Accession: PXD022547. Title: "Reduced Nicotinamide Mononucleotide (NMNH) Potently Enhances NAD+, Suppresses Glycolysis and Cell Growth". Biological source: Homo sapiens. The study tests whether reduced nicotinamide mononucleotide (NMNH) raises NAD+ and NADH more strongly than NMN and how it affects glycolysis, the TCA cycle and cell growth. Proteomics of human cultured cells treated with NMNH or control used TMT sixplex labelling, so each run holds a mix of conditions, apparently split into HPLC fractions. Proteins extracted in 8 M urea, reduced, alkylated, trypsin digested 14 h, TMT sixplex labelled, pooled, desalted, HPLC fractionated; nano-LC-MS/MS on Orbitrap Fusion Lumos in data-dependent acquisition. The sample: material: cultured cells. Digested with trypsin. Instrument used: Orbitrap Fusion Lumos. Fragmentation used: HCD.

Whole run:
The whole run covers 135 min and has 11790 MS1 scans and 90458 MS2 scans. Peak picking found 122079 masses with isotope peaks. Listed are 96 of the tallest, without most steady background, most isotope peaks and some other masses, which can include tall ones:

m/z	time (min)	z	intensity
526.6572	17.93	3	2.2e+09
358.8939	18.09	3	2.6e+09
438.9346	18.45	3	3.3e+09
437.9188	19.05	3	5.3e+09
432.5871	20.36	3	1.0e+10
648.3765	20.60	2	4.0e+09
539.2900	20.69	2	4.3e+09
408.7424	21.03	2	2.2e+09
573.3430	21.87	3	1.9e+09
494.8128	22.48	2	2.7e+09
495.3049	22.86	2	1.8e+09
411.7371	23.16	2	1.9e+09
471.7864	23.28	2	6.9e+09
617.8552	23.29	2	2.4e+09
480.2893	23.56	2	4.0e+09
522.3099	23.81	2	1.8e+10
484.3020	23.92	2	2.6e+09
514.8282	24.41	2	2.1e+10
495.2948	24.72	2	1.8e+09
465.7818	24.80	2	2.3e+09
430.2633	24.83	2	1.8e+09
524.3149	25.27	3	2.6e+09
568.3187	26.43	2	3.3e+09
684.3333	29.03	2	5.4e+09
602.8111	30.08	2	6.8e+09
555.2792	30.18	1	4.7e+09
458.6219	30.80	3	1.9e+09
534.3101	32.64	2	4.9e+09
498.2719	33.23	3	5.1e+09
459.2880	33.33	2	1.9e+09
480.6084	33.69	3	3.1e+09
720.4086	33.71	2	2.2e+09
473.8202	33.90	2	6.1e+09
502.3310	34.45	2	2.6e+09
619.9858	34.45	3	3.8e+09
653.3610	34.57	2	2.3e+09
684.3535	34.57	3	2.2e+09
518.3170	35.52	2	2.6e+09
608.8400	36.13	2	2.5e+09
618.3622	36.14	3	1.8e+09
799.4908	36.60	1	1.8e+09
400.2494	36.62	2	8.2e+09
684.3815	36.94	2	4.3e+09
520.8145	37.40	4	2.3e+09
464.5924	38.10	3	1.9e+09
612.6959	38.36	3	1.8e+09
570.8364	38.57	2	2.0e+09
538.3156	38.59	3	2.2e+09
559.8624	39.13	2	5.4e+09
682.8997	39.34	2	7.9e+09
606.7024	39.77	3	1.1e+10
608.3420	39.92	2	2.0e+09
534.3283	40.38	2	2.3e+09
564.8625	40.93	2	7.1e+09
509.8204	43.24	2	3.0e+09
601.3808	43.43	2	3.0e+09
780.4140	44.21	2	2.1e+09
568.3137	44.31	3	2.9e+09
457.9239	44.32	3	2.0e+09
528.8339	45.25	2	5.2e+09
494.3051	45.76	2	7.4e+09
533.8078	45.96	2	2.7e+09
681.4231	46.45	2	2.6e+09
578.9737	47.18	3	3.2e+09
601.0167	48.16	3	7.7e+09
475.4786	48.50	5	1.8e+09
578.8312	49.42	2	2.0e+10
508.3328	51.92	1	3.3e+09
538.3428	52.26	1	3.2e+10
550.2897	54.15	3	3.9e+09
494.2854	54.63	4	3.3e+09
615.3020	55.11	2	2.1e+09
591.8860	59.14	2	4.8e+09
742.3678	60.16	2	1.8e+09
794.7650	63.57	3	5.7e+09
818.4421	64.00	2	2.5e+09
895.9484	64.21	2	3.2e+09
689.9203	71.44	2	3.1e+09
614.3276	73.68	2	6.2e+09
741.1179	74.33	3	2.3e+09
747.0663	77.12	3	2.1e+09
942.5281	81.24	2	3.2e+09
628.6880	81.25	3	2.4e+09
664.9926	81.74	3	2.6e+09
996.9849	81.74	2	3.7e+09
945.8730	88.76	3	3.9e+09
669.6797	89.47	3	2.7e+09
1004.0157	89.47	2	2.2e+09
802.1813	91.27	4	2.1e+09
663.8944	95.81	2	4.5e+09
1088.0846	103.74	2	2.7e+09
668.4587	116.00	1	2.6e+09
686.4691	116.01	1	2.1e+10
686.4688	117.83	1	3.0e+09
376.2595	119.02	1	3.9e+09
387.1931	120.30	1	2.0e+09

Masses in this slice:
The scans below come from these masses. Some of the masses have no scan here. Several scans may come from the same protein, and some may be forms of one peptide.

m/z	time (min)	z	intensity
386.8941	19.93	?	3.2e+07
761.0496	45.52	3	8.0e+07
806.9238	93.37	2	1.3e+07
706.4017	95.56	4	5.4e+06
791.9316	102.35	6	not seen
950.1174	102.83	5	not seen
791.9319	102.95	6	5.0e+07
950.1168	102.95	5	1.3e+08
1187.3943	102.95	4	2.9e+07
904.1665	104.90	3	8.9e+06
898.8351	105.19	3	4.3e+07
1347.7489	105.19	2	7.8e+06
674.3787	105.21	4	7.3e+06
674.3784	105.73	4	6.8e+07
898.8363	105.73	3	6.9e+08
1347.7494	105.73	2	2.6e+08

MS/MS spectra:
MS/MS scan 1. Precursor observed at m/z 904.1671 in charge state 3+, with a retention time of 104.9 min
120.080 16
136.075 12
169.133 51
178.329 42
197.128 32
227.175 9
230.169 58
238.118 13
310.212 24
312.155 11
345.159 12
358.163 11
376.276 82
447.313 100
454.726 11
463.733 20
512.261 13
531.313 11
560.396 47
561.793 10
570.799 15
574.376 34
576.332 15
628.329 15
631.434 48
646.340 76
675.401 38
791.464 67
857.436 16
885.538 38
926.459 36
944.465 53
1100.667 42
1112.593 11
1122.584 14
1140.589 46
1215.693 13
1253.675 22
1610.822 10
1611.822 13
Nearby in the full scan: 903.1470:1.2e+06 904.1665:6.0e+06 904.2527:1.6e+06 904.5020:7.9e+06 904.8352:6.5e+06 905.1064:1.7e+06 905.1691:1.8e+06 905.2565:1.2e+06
Potential peptides:
#1 [+229.1629]-W[+15.9949]VDPNSPVLLEDPVLC[+57.0215]ALAK[+229.1629] (75%)
#2 something unlisted (25%)
From: Aldo-keto reductase family 1 member C1 (AKR1C1, Q04828) (or a close relative), if the peptide is right
Marked peaks:
y(1) +K[+229.1629]: 376.28
y(2) +A: 447.31
y(3) +L: 560.40
y(4) +A: 631.43
y(5) +C[+57.0215]: 791.46
y(8) +PVL: 1100.67
y(9) +D: 1215.69
b(2) +[+229.1629]-W[+15.9949]V: 531.31
b(3) +D: 646.34
b(5) +PN: 857.44
b(6) +S: 944.47
b(8) +PV: 1140.59
b(9) +L: 1253.68
b(12) +LED: 1610.82
b(3)-18: 628.33
b(6)-18: 926.46
b(8)-18: 1122.58
a(8): 1112.59
int. PV-28: 169.13
int. PV: 197.13
int. LL: 227.18
int. PVL: 310.21
int. VDP: 312.16
int. LC[+57.0215]A: 345.16
int. LED: 358.16
cleaved tag: 230.17
b(12) isotope: 1611.82

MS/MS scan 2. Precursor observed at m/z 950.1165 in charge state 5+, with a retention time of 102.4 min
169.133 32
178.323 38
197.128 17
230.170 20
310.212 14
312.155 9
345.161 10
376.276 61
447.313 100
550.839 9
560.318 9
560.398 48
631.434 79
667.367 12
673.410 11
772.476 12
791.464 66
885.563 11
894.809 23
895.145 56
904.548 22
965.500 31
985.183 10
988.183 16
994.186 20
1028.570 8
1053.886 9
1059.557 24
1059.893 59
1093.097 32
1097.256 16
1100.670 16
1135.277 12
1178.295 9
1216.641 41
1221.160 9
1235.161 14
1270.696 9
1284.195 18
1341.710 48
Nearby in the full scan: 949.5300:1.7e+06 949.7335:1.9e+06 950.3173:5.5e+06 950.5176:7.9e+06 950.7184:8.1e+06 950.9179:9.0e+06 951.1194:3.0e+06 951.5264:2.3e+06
Potential peptides:
#1 SK[+229.1629]DIVLVAYSALGSHREEPWVDPNSPVLLEDPVLC[+57.0215]ALAK[+229.1629] (90%)
From: Aldo-keto reductase family 1 member C1 (AKR1C1, Q04828) (or a close relative)
Marked peaks:
y(1) +K[+229.1629]: 376.28
y(2) +A: 447.31
y(3) +L: 560.40
y(4) +A: 631.43
y(5) +C[+57.0215]: 791.46
y(6) +L: 904.55
y(8) +PV: 1100.67
y(8)^2+: 550.84
b(4): 673.41
b(5) +V: 772.48
b(6) +L: 885.56
b(17)^2+: 1028.57
b(18)^2+ +E: 1093.10
b(21)^2+ +PWV: 1284.20
b(22)^2+ +D: 1341.71
b(22)^3+: 894.81
b(25)^3+ +PNS: 994.19
b(27)^3+ +PV: 1059.56
b(28)^3+ +L: 1097.26
int. PV-28: 169.13
int. PV: 197.13
int. PVL: 310.21
int. VDP: 312.16
int. LC[+57.0215]A: 345.16
int. PVLLED: 667.37
cleaved tag: 230.17
b(22)^3+ isotope: 895.15
b(27)^3+ isotope: 1059.89

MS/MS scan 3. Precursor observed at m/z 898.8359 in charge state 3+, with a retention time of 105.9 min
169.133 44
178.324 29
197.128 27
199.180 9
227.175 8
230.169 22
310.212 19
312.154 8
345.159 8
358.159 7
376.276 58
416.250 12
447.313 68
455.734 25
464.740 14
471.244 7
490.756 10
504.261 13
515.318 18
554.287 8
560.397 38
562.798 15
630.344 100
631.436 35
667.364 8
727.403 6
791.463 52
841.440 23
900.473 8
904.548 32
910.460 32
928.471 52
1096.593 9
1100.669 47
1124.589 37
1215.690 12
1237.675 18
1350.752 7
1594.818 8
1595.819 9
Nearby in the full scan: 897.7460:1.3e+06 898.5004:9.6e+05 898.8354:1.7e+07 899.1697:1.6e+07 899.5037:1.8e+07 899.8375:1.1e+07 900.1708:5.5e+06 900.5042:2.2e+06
Compared with scan 2, the neutral mass is about 2052.06 Da lighter. Recurring here: that scan's y(1), y(2), y(3), y(4), y(5), y(6) and y(8).
Potential peptides:
#1 [+229.1629]-WVDPNSPVLLEDPVLC[+57.0215]ALAK[+229.1629] (99%)
From: Aldo-keto reductase family 1 member C1 (AKR1C1, Q04828) (or a close relative)
Marked peaks:
y(1) +K[+229.1629]: 376.28
y(2) +A: 447.31
y(3) +L: 560.40
y(4) +A: 631.44
y(5) +C[+57.0215]: 791.46
y(6) +L: 904.55
y(8) +PV: 1100.67
y(9) +D: 1215.69
b(1) +[+229.1629]-W: 416.25
b(2) +V: 515.32
b(3) +D: 630.34
b(4) +P: 727.40
b(5) +N: 841.44
b(6) +S: 928.47
b(8) +PV: 1124.59
b(9) +L: 1237.68
b(10) +L: 1350.75
b(12) +ED: 1594.82
b(6)-18: 910.46
a(6): 900.47
a(8): 1096.59
int. PV-28: 169.13
int. PV: 197.13
int. LL-28: 199.18
int. LL: 227.18
int. PVL: 310.21
int. VDP: 312.15
int. LC[+57.0215]A: 345.16
int. LED: 358.16
int. LLED: 471.24
int. PVLLED: 667.36
cleaved tag: 230.17
b(12) isotope: 1595.82

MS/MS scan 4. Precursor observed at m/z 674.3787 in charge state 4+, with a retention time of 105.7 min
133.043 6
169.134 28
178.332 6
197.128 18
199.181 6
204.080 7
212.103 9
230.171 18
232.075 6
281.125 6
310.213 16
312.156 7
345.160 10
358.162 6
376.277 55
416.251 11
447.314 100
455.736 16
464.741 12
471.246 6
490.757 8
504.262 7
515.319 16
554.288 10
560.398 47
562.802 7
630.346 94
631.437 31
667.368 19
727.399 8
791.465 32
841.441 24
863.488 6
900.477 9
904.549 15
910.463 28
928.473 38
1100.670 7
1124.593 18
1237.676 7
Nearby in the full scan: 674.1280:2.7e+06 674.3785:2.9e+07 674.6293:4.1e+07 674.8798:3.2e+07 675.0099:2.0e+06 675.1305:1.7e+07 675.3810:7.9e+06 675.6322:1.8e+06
Same neutral mass as scan 3, at another charge and at about the same time. Recurring here: that scan's b(9), y(1), y(2), y(3), y(4), y(5), y(6) and y(8).
Potential peptides:
#1 [+229.1629]-WVDPNSPVLLEDPVLC[+57.0215]ALAK[+229.1629] (99%)
From: Aldo-keto reductase family 1 member C1 (AKR1C1, Q04828) (or a close relative)
Marked peaks:
y(1) +K[+229.1629]: 376.28
y(2) +A: 447.31
y(3) +L: 560.40
y(4) +A: 631.44
y(5) +C[+57.0215]: 791.47
y(6) +L: 904.55
y(8) +PV: 1100.67
b(1) +[+229.1629]-W: 416.25
b(2) +V: 515.32
b(3) +D: 630.35
b(4) +P: 727.40
b(5) +N: 841.44
b(6) +S: 928.47
b(8) +PV: 1124.59
b(9) +L: 1237.68
b(6)-18: 910.46
a(6): 900.48
int. PV-28: 169.13
int. PV: 197.13
int. C[+57.0215]A-28: 204.08
int. PN: 212.10
int. C[+57.0215]A: 232.08
int. PVL: 310.21
int. VDP: 312.16
int. LC[+57.0215]A: 345.16
int. LED: 358.16
int. LLED: 471.25
int. PVLLED: 667.37
immonium C(cam): 133.04
cleaved tag: 230.17

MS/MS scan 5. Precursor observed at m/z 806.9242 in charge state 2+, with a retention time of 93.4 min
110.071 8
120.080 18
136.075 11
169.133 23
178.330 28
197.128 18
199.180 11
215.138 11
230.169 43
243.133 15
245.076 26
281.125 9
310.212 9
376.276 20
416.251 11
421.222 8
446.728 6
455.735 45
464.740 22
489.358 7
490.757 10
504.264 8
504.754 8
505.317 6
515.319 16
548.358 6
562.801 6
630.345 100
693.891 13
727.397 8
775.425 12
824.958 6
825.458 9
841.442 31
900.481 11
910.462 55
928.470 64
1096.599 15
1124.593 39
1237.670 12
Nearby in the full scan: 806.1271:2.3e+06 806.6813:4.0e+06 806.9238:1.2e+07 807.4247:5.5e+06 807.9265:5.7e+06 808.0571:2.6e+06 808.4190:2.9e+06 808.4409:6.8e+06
Against scan 4, this peptide measures about 1081.65 Da lighter. Recurring here: scan 4's b(1), b(2), b(3), b(4), b(5), b(6), b(8) and b(9).
Potential peptides:
#1 [+229.1629]-WVDPNSPVLLED (99%)
From: Aldo-keto reductase family 1 member C1 (AKR1C1, Q04828) (or a close relative)
Marked peaks:
b(1) +[+229.1629]-W: 416.25
b(2) +V: 515.32
b(3) +D: 630.35
b(4) +P: 727.40
b(5) +N: 841.44
b(6) +S: 928.47
b(8) +PV: 1124.59
b(9) +L: 1237.67
y(2)-18: 245.08
b(6)-18: 910.46
a(6): 900.48
a(8): 1096.60
int. PV-28: 169.13
int. PV: 197.13
int. LE-28: 215.14
int. LE: 243.13
int. PVL: 310.21
cleaved tag: 230.17

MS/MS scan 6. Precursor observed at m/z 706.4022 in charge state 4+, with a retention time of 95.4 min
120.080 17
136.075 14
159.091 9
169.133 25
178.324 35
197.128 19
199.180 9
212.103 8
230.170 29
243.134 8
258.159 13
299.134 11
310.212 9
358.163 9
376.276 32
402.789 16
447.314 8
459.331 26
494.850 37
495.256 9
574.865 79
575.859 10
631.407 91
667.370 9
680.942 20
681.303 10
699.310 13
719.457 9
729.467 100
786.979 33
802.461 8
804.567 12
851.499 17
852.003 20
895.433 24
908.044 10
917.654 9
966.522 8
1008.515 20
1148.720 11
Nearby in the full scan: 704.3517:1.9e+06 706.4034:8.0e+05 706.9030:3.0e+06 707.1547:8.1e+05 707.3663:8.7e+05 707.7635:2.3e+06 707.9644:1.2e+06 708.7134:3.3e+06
Potential peptides:
#1 WVDPNSPVLLEDPVLC[+57.0215]ALAK[+229.1629]K[+229.1629] (99%)
From: Aldo-keto reductase family 1 member C1 (AKR1C1, Q04828) (or a close relative)
Marked peaks:
y(1) +K[+229.1629]: 376.28
y(3) +AK[+229.1629]: 804.57
y(3)^2+: 402.79
y(4) +L: 917.65
y(4)^2+: 459.33
y(5)^2+ +A: 494.85
y(6) +C[+57.0215]: 1148.72
y(6)^2+: 574.87
y(7)^2+ +L: 631.41
y(8)^2+ +V: 680.94
y(9)^2+ +P: 729.47
y(10)^2+ +D: 786.98
y(11)^2+ +E: 851.50
y(12)^2+ +L: 908.04
b(6): 699.31
b(8) +PV: 895.43
b(9) +L: 1008.52
b(6)-18: 681.30
a(2): 258.16
int. PV-28: 169.13
int. PV: 197.13
int. PN: 212.10
int. LE: 243.13
int. PNS: 299.13
int. PVL: 310.21
int. LED: 358.16
int. PNSPV: 495.26
int. PVLLED: 667.37
immonium W: 159.09
cleaved tag: 230.17
y(11)^2+ isotope: 852.00

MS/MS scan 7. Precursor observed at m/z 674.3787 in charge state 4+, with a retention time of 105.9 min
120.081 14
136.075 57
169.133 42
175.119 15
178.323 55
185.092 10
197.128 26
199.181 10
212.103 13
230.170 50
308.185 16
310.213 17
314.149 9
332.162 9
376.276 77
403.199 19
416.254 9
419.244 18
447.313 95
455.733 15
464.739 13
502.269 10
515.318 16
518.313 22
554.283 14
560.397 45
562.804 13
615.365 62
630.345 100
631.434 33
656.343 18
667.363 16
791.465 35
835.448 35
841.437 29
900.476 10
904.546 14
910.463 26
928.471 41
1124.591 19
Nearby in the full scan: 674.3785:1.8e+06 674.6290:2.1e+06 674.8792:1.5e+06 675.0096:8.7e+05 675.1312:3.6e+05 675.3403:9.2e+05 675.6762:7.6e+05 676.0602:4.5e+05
Same precursor as scan 4 and at about the same time. Recurring here: that scan's b(6), b(8), y(1), y(2), y(3), y(4), y(5) and y(6).
Potential peptides:
#1 [+229.1629]-WVDPNSPVLLEDPVLC[+57.0215]ALAK[+229.1629] (99%)
From: Aldo-keto reductase family 1 member C1 (AKR1C1, Q04828) (or a close relative)
Marked peaks:
y(1) +K[+229.1629]: 376.28
y(2) +A: 447.31
y(3) +L: 560.40
y(4) +A: 631.43
y(5) +C[+57.0215]: 791.47
y(6) +L: 904.55
b(1) +[+229.1629]-W: 416.25
b(2) +V: 515.32
b(3) +D: 630.35
b(5) +PN: 841.44
b(6) +S: 928.47
b(8) +PV: 1124.59
b(6)-18: 910.46
a(6): 900.48
int. PV-28: 169.13
int. SP: 185.09
int. PV: 197.13
int. PN: 212.10
int. PVL: 310.21
int. PVLLED: 667.36
cleaved tag: 230.17

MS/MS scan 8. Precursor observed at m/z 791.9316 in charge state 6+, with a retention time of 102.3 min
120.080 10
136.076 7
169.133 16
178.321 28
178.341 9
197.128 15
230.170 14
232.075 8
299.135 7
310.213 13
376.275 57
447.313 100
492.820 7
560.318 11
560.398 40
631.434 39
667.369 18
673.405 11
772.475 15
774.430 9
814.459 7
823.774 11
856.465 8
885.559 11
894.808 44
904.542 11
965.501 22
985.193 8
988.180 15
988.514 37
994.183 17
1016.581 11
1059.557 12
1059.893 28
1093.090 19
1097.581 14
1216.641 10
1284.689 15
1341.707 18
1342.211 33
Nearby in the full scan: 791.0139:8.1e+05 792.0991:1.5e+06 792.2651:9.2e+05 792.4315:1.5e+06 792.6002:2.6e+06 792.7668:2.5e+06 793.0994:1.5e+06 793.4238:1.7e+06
Same neutral mass as scan 2, at another charge and at about the same time. Recurring here: that scan's b(22)^3+, b(25)^3+, b(27)^3+, y(1), y(2), y(3), y(4) and y(6).
Potential peptides:
#1 SK[+229.1629]DIVLVAYSALGSHREEPWVDPNSPVLLEDPVLC[+57.0215]ALAK[+229.1629] (90%)
From: Aldo-keto reductase family 1 member C1 (AKR1C1, Q04828) (or a close relative)
Marked peaks:
y(1) +K[+229.1629]: 376.28
y(2) +A: 447.31
y(3) +L: 560.40
y(4) +A: 631.43
y(6) +LC[+57.0215]: 904.54
b(3) +SK[+229.1629]D: 560.32
b(4) +I: 673.41
b(5) +V: 772.48
b(6) +L: 885.56
b(7)^2+ +V: 492.82
b(18)^2+: 1093.09
b(21)^3+ +PWV: 856.47
b(22)^2+ +D: 1341.71
b(22)^3+: 894.81
b(25)^3+ +PNS: 994.18
b(27)^3+ +PV: 1059.56
y(5)-17: 774.43
int. PV-28: 169.13
int. PV: 197.13
int. C[+57.0215]A: 232.08
int. PNS: 299.14
int. PVL: 310.21
int. PVLLED: 667.37
immonium Y: 136.08
cleaved tag: 230.17
b(27)^3+ isotope: 1059.89
b(22)^2+ isotope: 1342.21

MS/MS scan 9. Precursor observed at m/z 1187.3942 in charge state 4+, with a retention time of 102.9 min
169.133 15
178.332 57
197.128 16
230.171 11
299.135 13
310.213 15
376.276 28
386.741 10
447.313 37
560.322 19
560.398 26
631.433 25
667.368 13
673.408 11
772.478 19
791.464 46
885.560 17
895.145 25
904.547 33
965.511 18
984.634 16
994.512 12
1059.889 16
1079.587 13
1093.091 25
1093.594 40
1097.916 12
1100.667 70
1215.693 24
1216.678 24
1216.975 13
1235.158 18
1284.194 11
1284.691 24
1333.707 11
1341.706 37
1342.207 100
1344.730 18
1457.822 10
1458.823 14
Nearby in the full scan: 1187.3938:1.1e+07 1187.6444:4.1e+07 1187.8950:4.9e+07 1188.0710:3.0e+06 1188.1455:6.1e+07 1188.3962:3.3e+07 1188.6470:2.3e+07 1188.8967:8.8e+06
The same neutral mass as scan 2, in a different charge state. The peaks in common include that scan's b(22)^2+, y(1), y(2), y(3), y(4), y(5), y(6) and y(8).
Potential peptides:
#1 SK[+229.1629]DIVLVAYSALGSHREEPWVDPNSPVLLEDPVLC[+57.0215]ALAK[+229.1629] (90%)
From: Aldo-keto reductase family 1 member C1 (AKR1C1, Q04828) (or a close relative)
Marked peaks:
y(1) +K[+229.1629]: 376.28
y(2) +A: 447.31
y(3) +L: 560.40
y(4) +A: 631.43
y(5) +C[+57.0215]: 791.46
y(6) +L: 904.55
y(8) +PV: 1100.67
y(9) +D: 1215.69
y(10) +E: 1344.73
y(11) +L: 1457.82
b(3) +SK[+229.1629]D: 560.32
b(4) +I: 673.41
b(5) +V: 772.48
b(5)^2+: 386.74
b(6) +L: 885.56
b(7) +V: 984.63
b(18)^2+: 1093.09
b(21)^2+ +PWV: 1284.19
b(22)^2+ +D: 1341.71
int. PV-28: 169.13
int. PV: 197.13
int. PNS: 299.14
int. PVL: 310.21
int. PVLLED: 667.37
cleaved tag: 230.17
b(18)^2+ isotope: 1093.59
b(21)^2+ isotope: 1284.69
b(22)^2+ isotope: 1342.21
y(11) isotope: 1458.82

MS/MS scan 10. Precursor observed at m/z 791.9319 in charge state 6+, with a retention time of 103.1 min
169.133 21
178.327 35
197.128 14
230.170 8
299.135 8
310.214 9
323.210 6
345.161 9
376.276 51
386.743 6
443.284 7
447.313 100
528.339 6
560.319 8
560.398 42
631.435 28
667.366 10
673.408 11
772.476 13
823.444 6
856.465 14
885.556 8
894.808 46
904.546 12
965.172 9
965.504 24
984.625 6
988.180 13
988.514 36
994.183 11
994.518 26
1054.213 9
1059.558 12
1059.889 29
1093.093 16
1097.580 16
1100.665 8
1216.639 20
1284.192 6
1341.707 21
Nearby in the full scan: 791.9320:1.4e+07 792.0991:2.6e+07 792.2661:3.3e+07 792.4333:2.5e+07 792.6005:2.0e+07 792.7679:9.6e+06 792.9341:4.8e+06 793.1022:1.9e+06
The same neutral mass as scan 9, at another charge and at about the same time. Recurring here: scan 9's b(21)^2+, b(22)^2+, y(1), y(2), y(3), y(4), y(6) and y(8).
Potential peptides:
#1 SK[+229.1629]DIVLVAYSALGSHREEPWVDPNSPVLLEDPVLC[+57.0215]ALAK[+229.1629] (99%)
From: Aldo-keto reductase family 1 member C1 (AKR1C1, Q04828) (or a close relative)
Marked peaks:
y(1) +K[+229.1629]: 376.28
y(2) +A: 447.31
y(3) +L: 560.40
y(4) +A: 631.44
y(6) +LC[+57.0215]: 904.55
y(8) +PV: 1100.67
b(3) +SK[+229.1629]D: 560.32
b(4) +I: 673.41
b(5) +V: 772.48
b(5)^2+: 386.74
b(6) +L: 885.56
b(6)^2+: 443.28
b(7) +V: 984.63
b(8)^2+ +A: 528.34
b(18)^2+: 1093.09
b(20)^3+ +PW: 823.44
b(21)^2+ +V: 1284.19
b(21)^3+: 856.47
b(22)^2+ +D: 1341.71
b(22)^3+: 894.81
b(24)^3+ +PN: 965.17
b(25)^3+ +S: 994.18
b(27)^3+ +PV: 1059.56
int. PV-28: 169.13
int. PV: 197.13
int. PNS: 299.14
int. PVL: 310.21
int. LC[+57.0215]A: 345.16
int. PVLLED: 667.37
cleaved tag: 230.17
b(24)^3+ isotope: 965.50
b(25)^3+ isotope: 994.52
b(27)^3+ isotope: 1059.89

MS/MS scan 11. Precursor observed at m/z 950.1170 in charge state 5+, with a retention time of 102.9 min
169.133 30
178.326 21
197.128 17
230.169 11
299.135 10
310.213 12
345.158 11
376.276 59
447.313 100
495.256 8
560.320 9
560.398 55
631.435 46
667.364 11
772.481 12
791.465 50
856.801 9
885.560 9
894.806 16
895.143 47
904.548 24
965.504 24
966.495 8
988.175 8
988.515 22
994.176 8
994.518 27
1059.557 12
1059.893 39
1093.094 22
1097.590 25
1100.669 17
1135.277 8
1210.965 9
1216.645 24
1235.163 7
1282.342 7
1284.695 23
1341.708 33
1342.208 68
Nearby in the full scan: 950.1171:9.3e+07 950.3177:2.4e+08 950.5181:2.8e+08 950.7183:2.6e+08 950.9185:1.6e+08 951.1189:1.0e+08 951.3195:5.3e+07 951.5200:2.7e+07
The same neutral mass as scan 10, in a different charge state and at about the same time. The peaks in common include that scan's b(25)^3+, b(27)^3+, y(1), y(2), y(3), y(4), y(6) and y(8).
Potential peptides:
#1 SK[+229.1629]DIVLVAYSALGSHREEPWVDPNSPVLLEDPVLC[+57.0215]ALAK[+229.1629] (90%)
From: Aldo-keto reductase family 1 member C1 (AKR1C1, Q04828) (or a close relative)
Marked peaks:
y(1) +K[+229.1629]: 376.28
y(2) +A: 447.31
y(3) +L: 560.40
y(4) +A: 631.44
y(5) +C[+57.0215]: 791.47
y(6) +L: 904.55
y(8) +PV: 1100.67
b(3) +SK[+229.1629]D: 560.32
b(5) +IV: 772.48
b(6) +L: 885.56
b(18)^2+: 1093.09
b(22)^2+: 1341.71
b(22)^3+: 894.81
b(25)^3+ +PNS: 994.18
b(27)^3+ +PV: 1059.56
int. PV-28: 169.13
int. PV: 197.13
int. PNS: 299.14
int. PVL: 310.21
int. LC[+57.0215]A: 345.16
int. PNSPV: 495.26
int. PVLLED: 667.36
cleaved tag: 230.17
b(22)^3+ isotope: 895.14
b(25)^3+ isotope: 994.52
b(27)^3+ isotope: 1059.89
b(22)^2+ isotope: 1342.21

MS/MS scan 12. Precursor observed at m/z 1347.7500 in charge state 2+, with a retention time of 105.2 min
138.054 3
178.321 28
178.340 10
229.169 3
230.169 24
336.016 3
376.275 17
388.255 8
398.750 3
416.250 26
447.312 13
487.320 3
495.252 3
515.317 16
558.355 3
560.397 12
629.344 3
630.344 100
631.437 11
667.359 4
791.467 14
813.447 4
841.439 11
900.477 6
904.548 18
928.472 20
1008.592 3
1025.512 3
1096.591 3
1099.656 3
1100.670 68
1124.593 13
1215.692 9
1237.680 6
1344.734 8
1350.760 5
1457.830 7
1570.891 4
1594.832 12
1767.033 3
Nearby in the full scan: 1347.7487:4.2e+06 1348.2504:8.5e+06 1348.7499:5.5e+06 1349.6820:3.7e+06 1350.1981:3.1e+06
The same neutral mass as scan 4, in a different charge state. Recurring here: that scan's b(9), y(1), y(2), y(3), y(4), y(5), y(6) and y(8).
Potential peptides:
#1 [+229.1629]-WVDPNSPVLLEDPVLC[+57.0215]ALAK[+229.1629] (99%)
From: Aldo-keto reductase family 1 member C1 (AKR1C1, Q04828) (or a close relative)
Marked peaks:
y(1) +K[+229.1629]: 376.28
y(2) +A: 447.31
y(3) +L: 560.40
y(4) +A: 631.44
y(5) +C[+57.0215]: 791.47
y(6) +L: 904.55
y(8) +PV: 1100.67
y(9) +D: 1215.69
y(10) +E: 1344.73
y(11) +L: 1457.83
y(14) +PVL: 1767.03
b(1) +[+229.1629]-W: 416.25
b(2) +V: 515.32
b(3) +D: 630.34
b(5) +PN: 841.44
b(6) +S: 928.47
b(8) +PV: 1124.59
b(9) +L: 1237.68
b(10) +L: 1350.76
b(12) +ED: 1594.83
a(1): 388.26
a(2): 487.32
a(5): 813.45
a(6): 900.48
a(8): 1096.59
cleaved tag: 230.17

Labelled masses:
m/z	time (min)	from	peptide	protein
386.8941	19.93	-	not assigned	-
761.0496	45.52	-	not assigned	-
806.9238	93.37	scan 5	[+229.1629]-WVDPNSPVLLED	AKR1C1 (or a close relative)
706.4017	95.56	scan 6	WVDPNSPVLLEDPVLC[+57.0215]ALAK[+229.1629]K[+229.1629]	AKR1C1 (or a close relative)
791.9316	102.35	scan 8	SK[+229.1629]DIVLVAYSALGSHREEPWVDPNSPVLLEDPVLC[+57.0215]ALAK[+229.1629]	AKR1C1 (or a close relative)
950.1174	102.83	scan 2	SK[+229.1629]DIVLVAYSALGSHREEPWVDPNSPVLLEDPVLC[+57.0215]ALAK[+229.1629]	AKR1C1 (or a close relative)
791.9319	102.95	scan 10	SK[+229.1629]DIVLVAYSALGSHREEPWVDPNSPVLLEDPVLC[+57.0215]ALAK[+229.1629]	AKR1C1 (or a close relative)
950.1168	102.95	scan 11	SK[+229.1629]DIVLVAYSALGSHREEPWVDPNSPVLLEDPVLC[+57.0215]ALAK[+229.1629]	AKR1C1 (or a close relative)
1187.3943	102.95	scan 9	SK[+229.1629]DIVLVAYSALGSHREEPWVDPNSPVLLEDPVLC[+57.0215]ALAK[+229.1629]	AKR1C1 (or a close relative)
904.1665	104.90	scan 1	[+229.1629]-W[+15.9949]VDPNSPVLLEDPVLC[+57.0215]ALAK[+229.1629] (uncertain)	AKR1C1 (or a close relative), if the peptide is right
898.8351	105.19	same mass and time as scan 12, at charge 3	[+229.1629]-WVDPNSPVLLEDPVLC[+57.0215]ALAK[+229.1629]	AKR1C1 (or a close relative)
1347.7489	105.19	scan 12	[+229.1629]-WVDPNSPVLLEDPVLC[+57.0215]ALAK[+229.1629]	AKR1C1 (or a close relative)
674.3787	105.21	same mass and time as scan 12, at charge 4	[+229.1629]-WVDPNSPVLLEDPVLC[+57.0215]ALAK[+229.1629]	AKR1C1 (or a close relative)
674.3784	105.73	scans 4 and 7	[+229.1629]-WVDPNSPVLLEDPVLC[+57.0215]ALAK[+229.1629]	AKR1C1 (or a close relative)
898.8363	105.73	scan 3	[+229.1629]-WVDPNSPVLLEDPVLC[+57.0215]ALAK[+229.1629]	AKR1C1 (or a close relative)
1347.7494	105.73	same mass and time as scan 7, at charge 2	[+229.1629]-WVDPNSPVLLEDPVLC[+57.0215]ALAK[+229.1629]	AKR1C1 (or a close relative)

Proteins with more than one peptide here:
- Scans 2, 3, 4, 5, 6, 7, 8, 9, 10, 11 and 12: 4 peptides of Aldo-keto reductase family 1 member C1 (AKR1C1, Q04828). These scans cover residues 208-247 of its 323 residues. Each could also come from a close relative. Scan 1 may belong here too.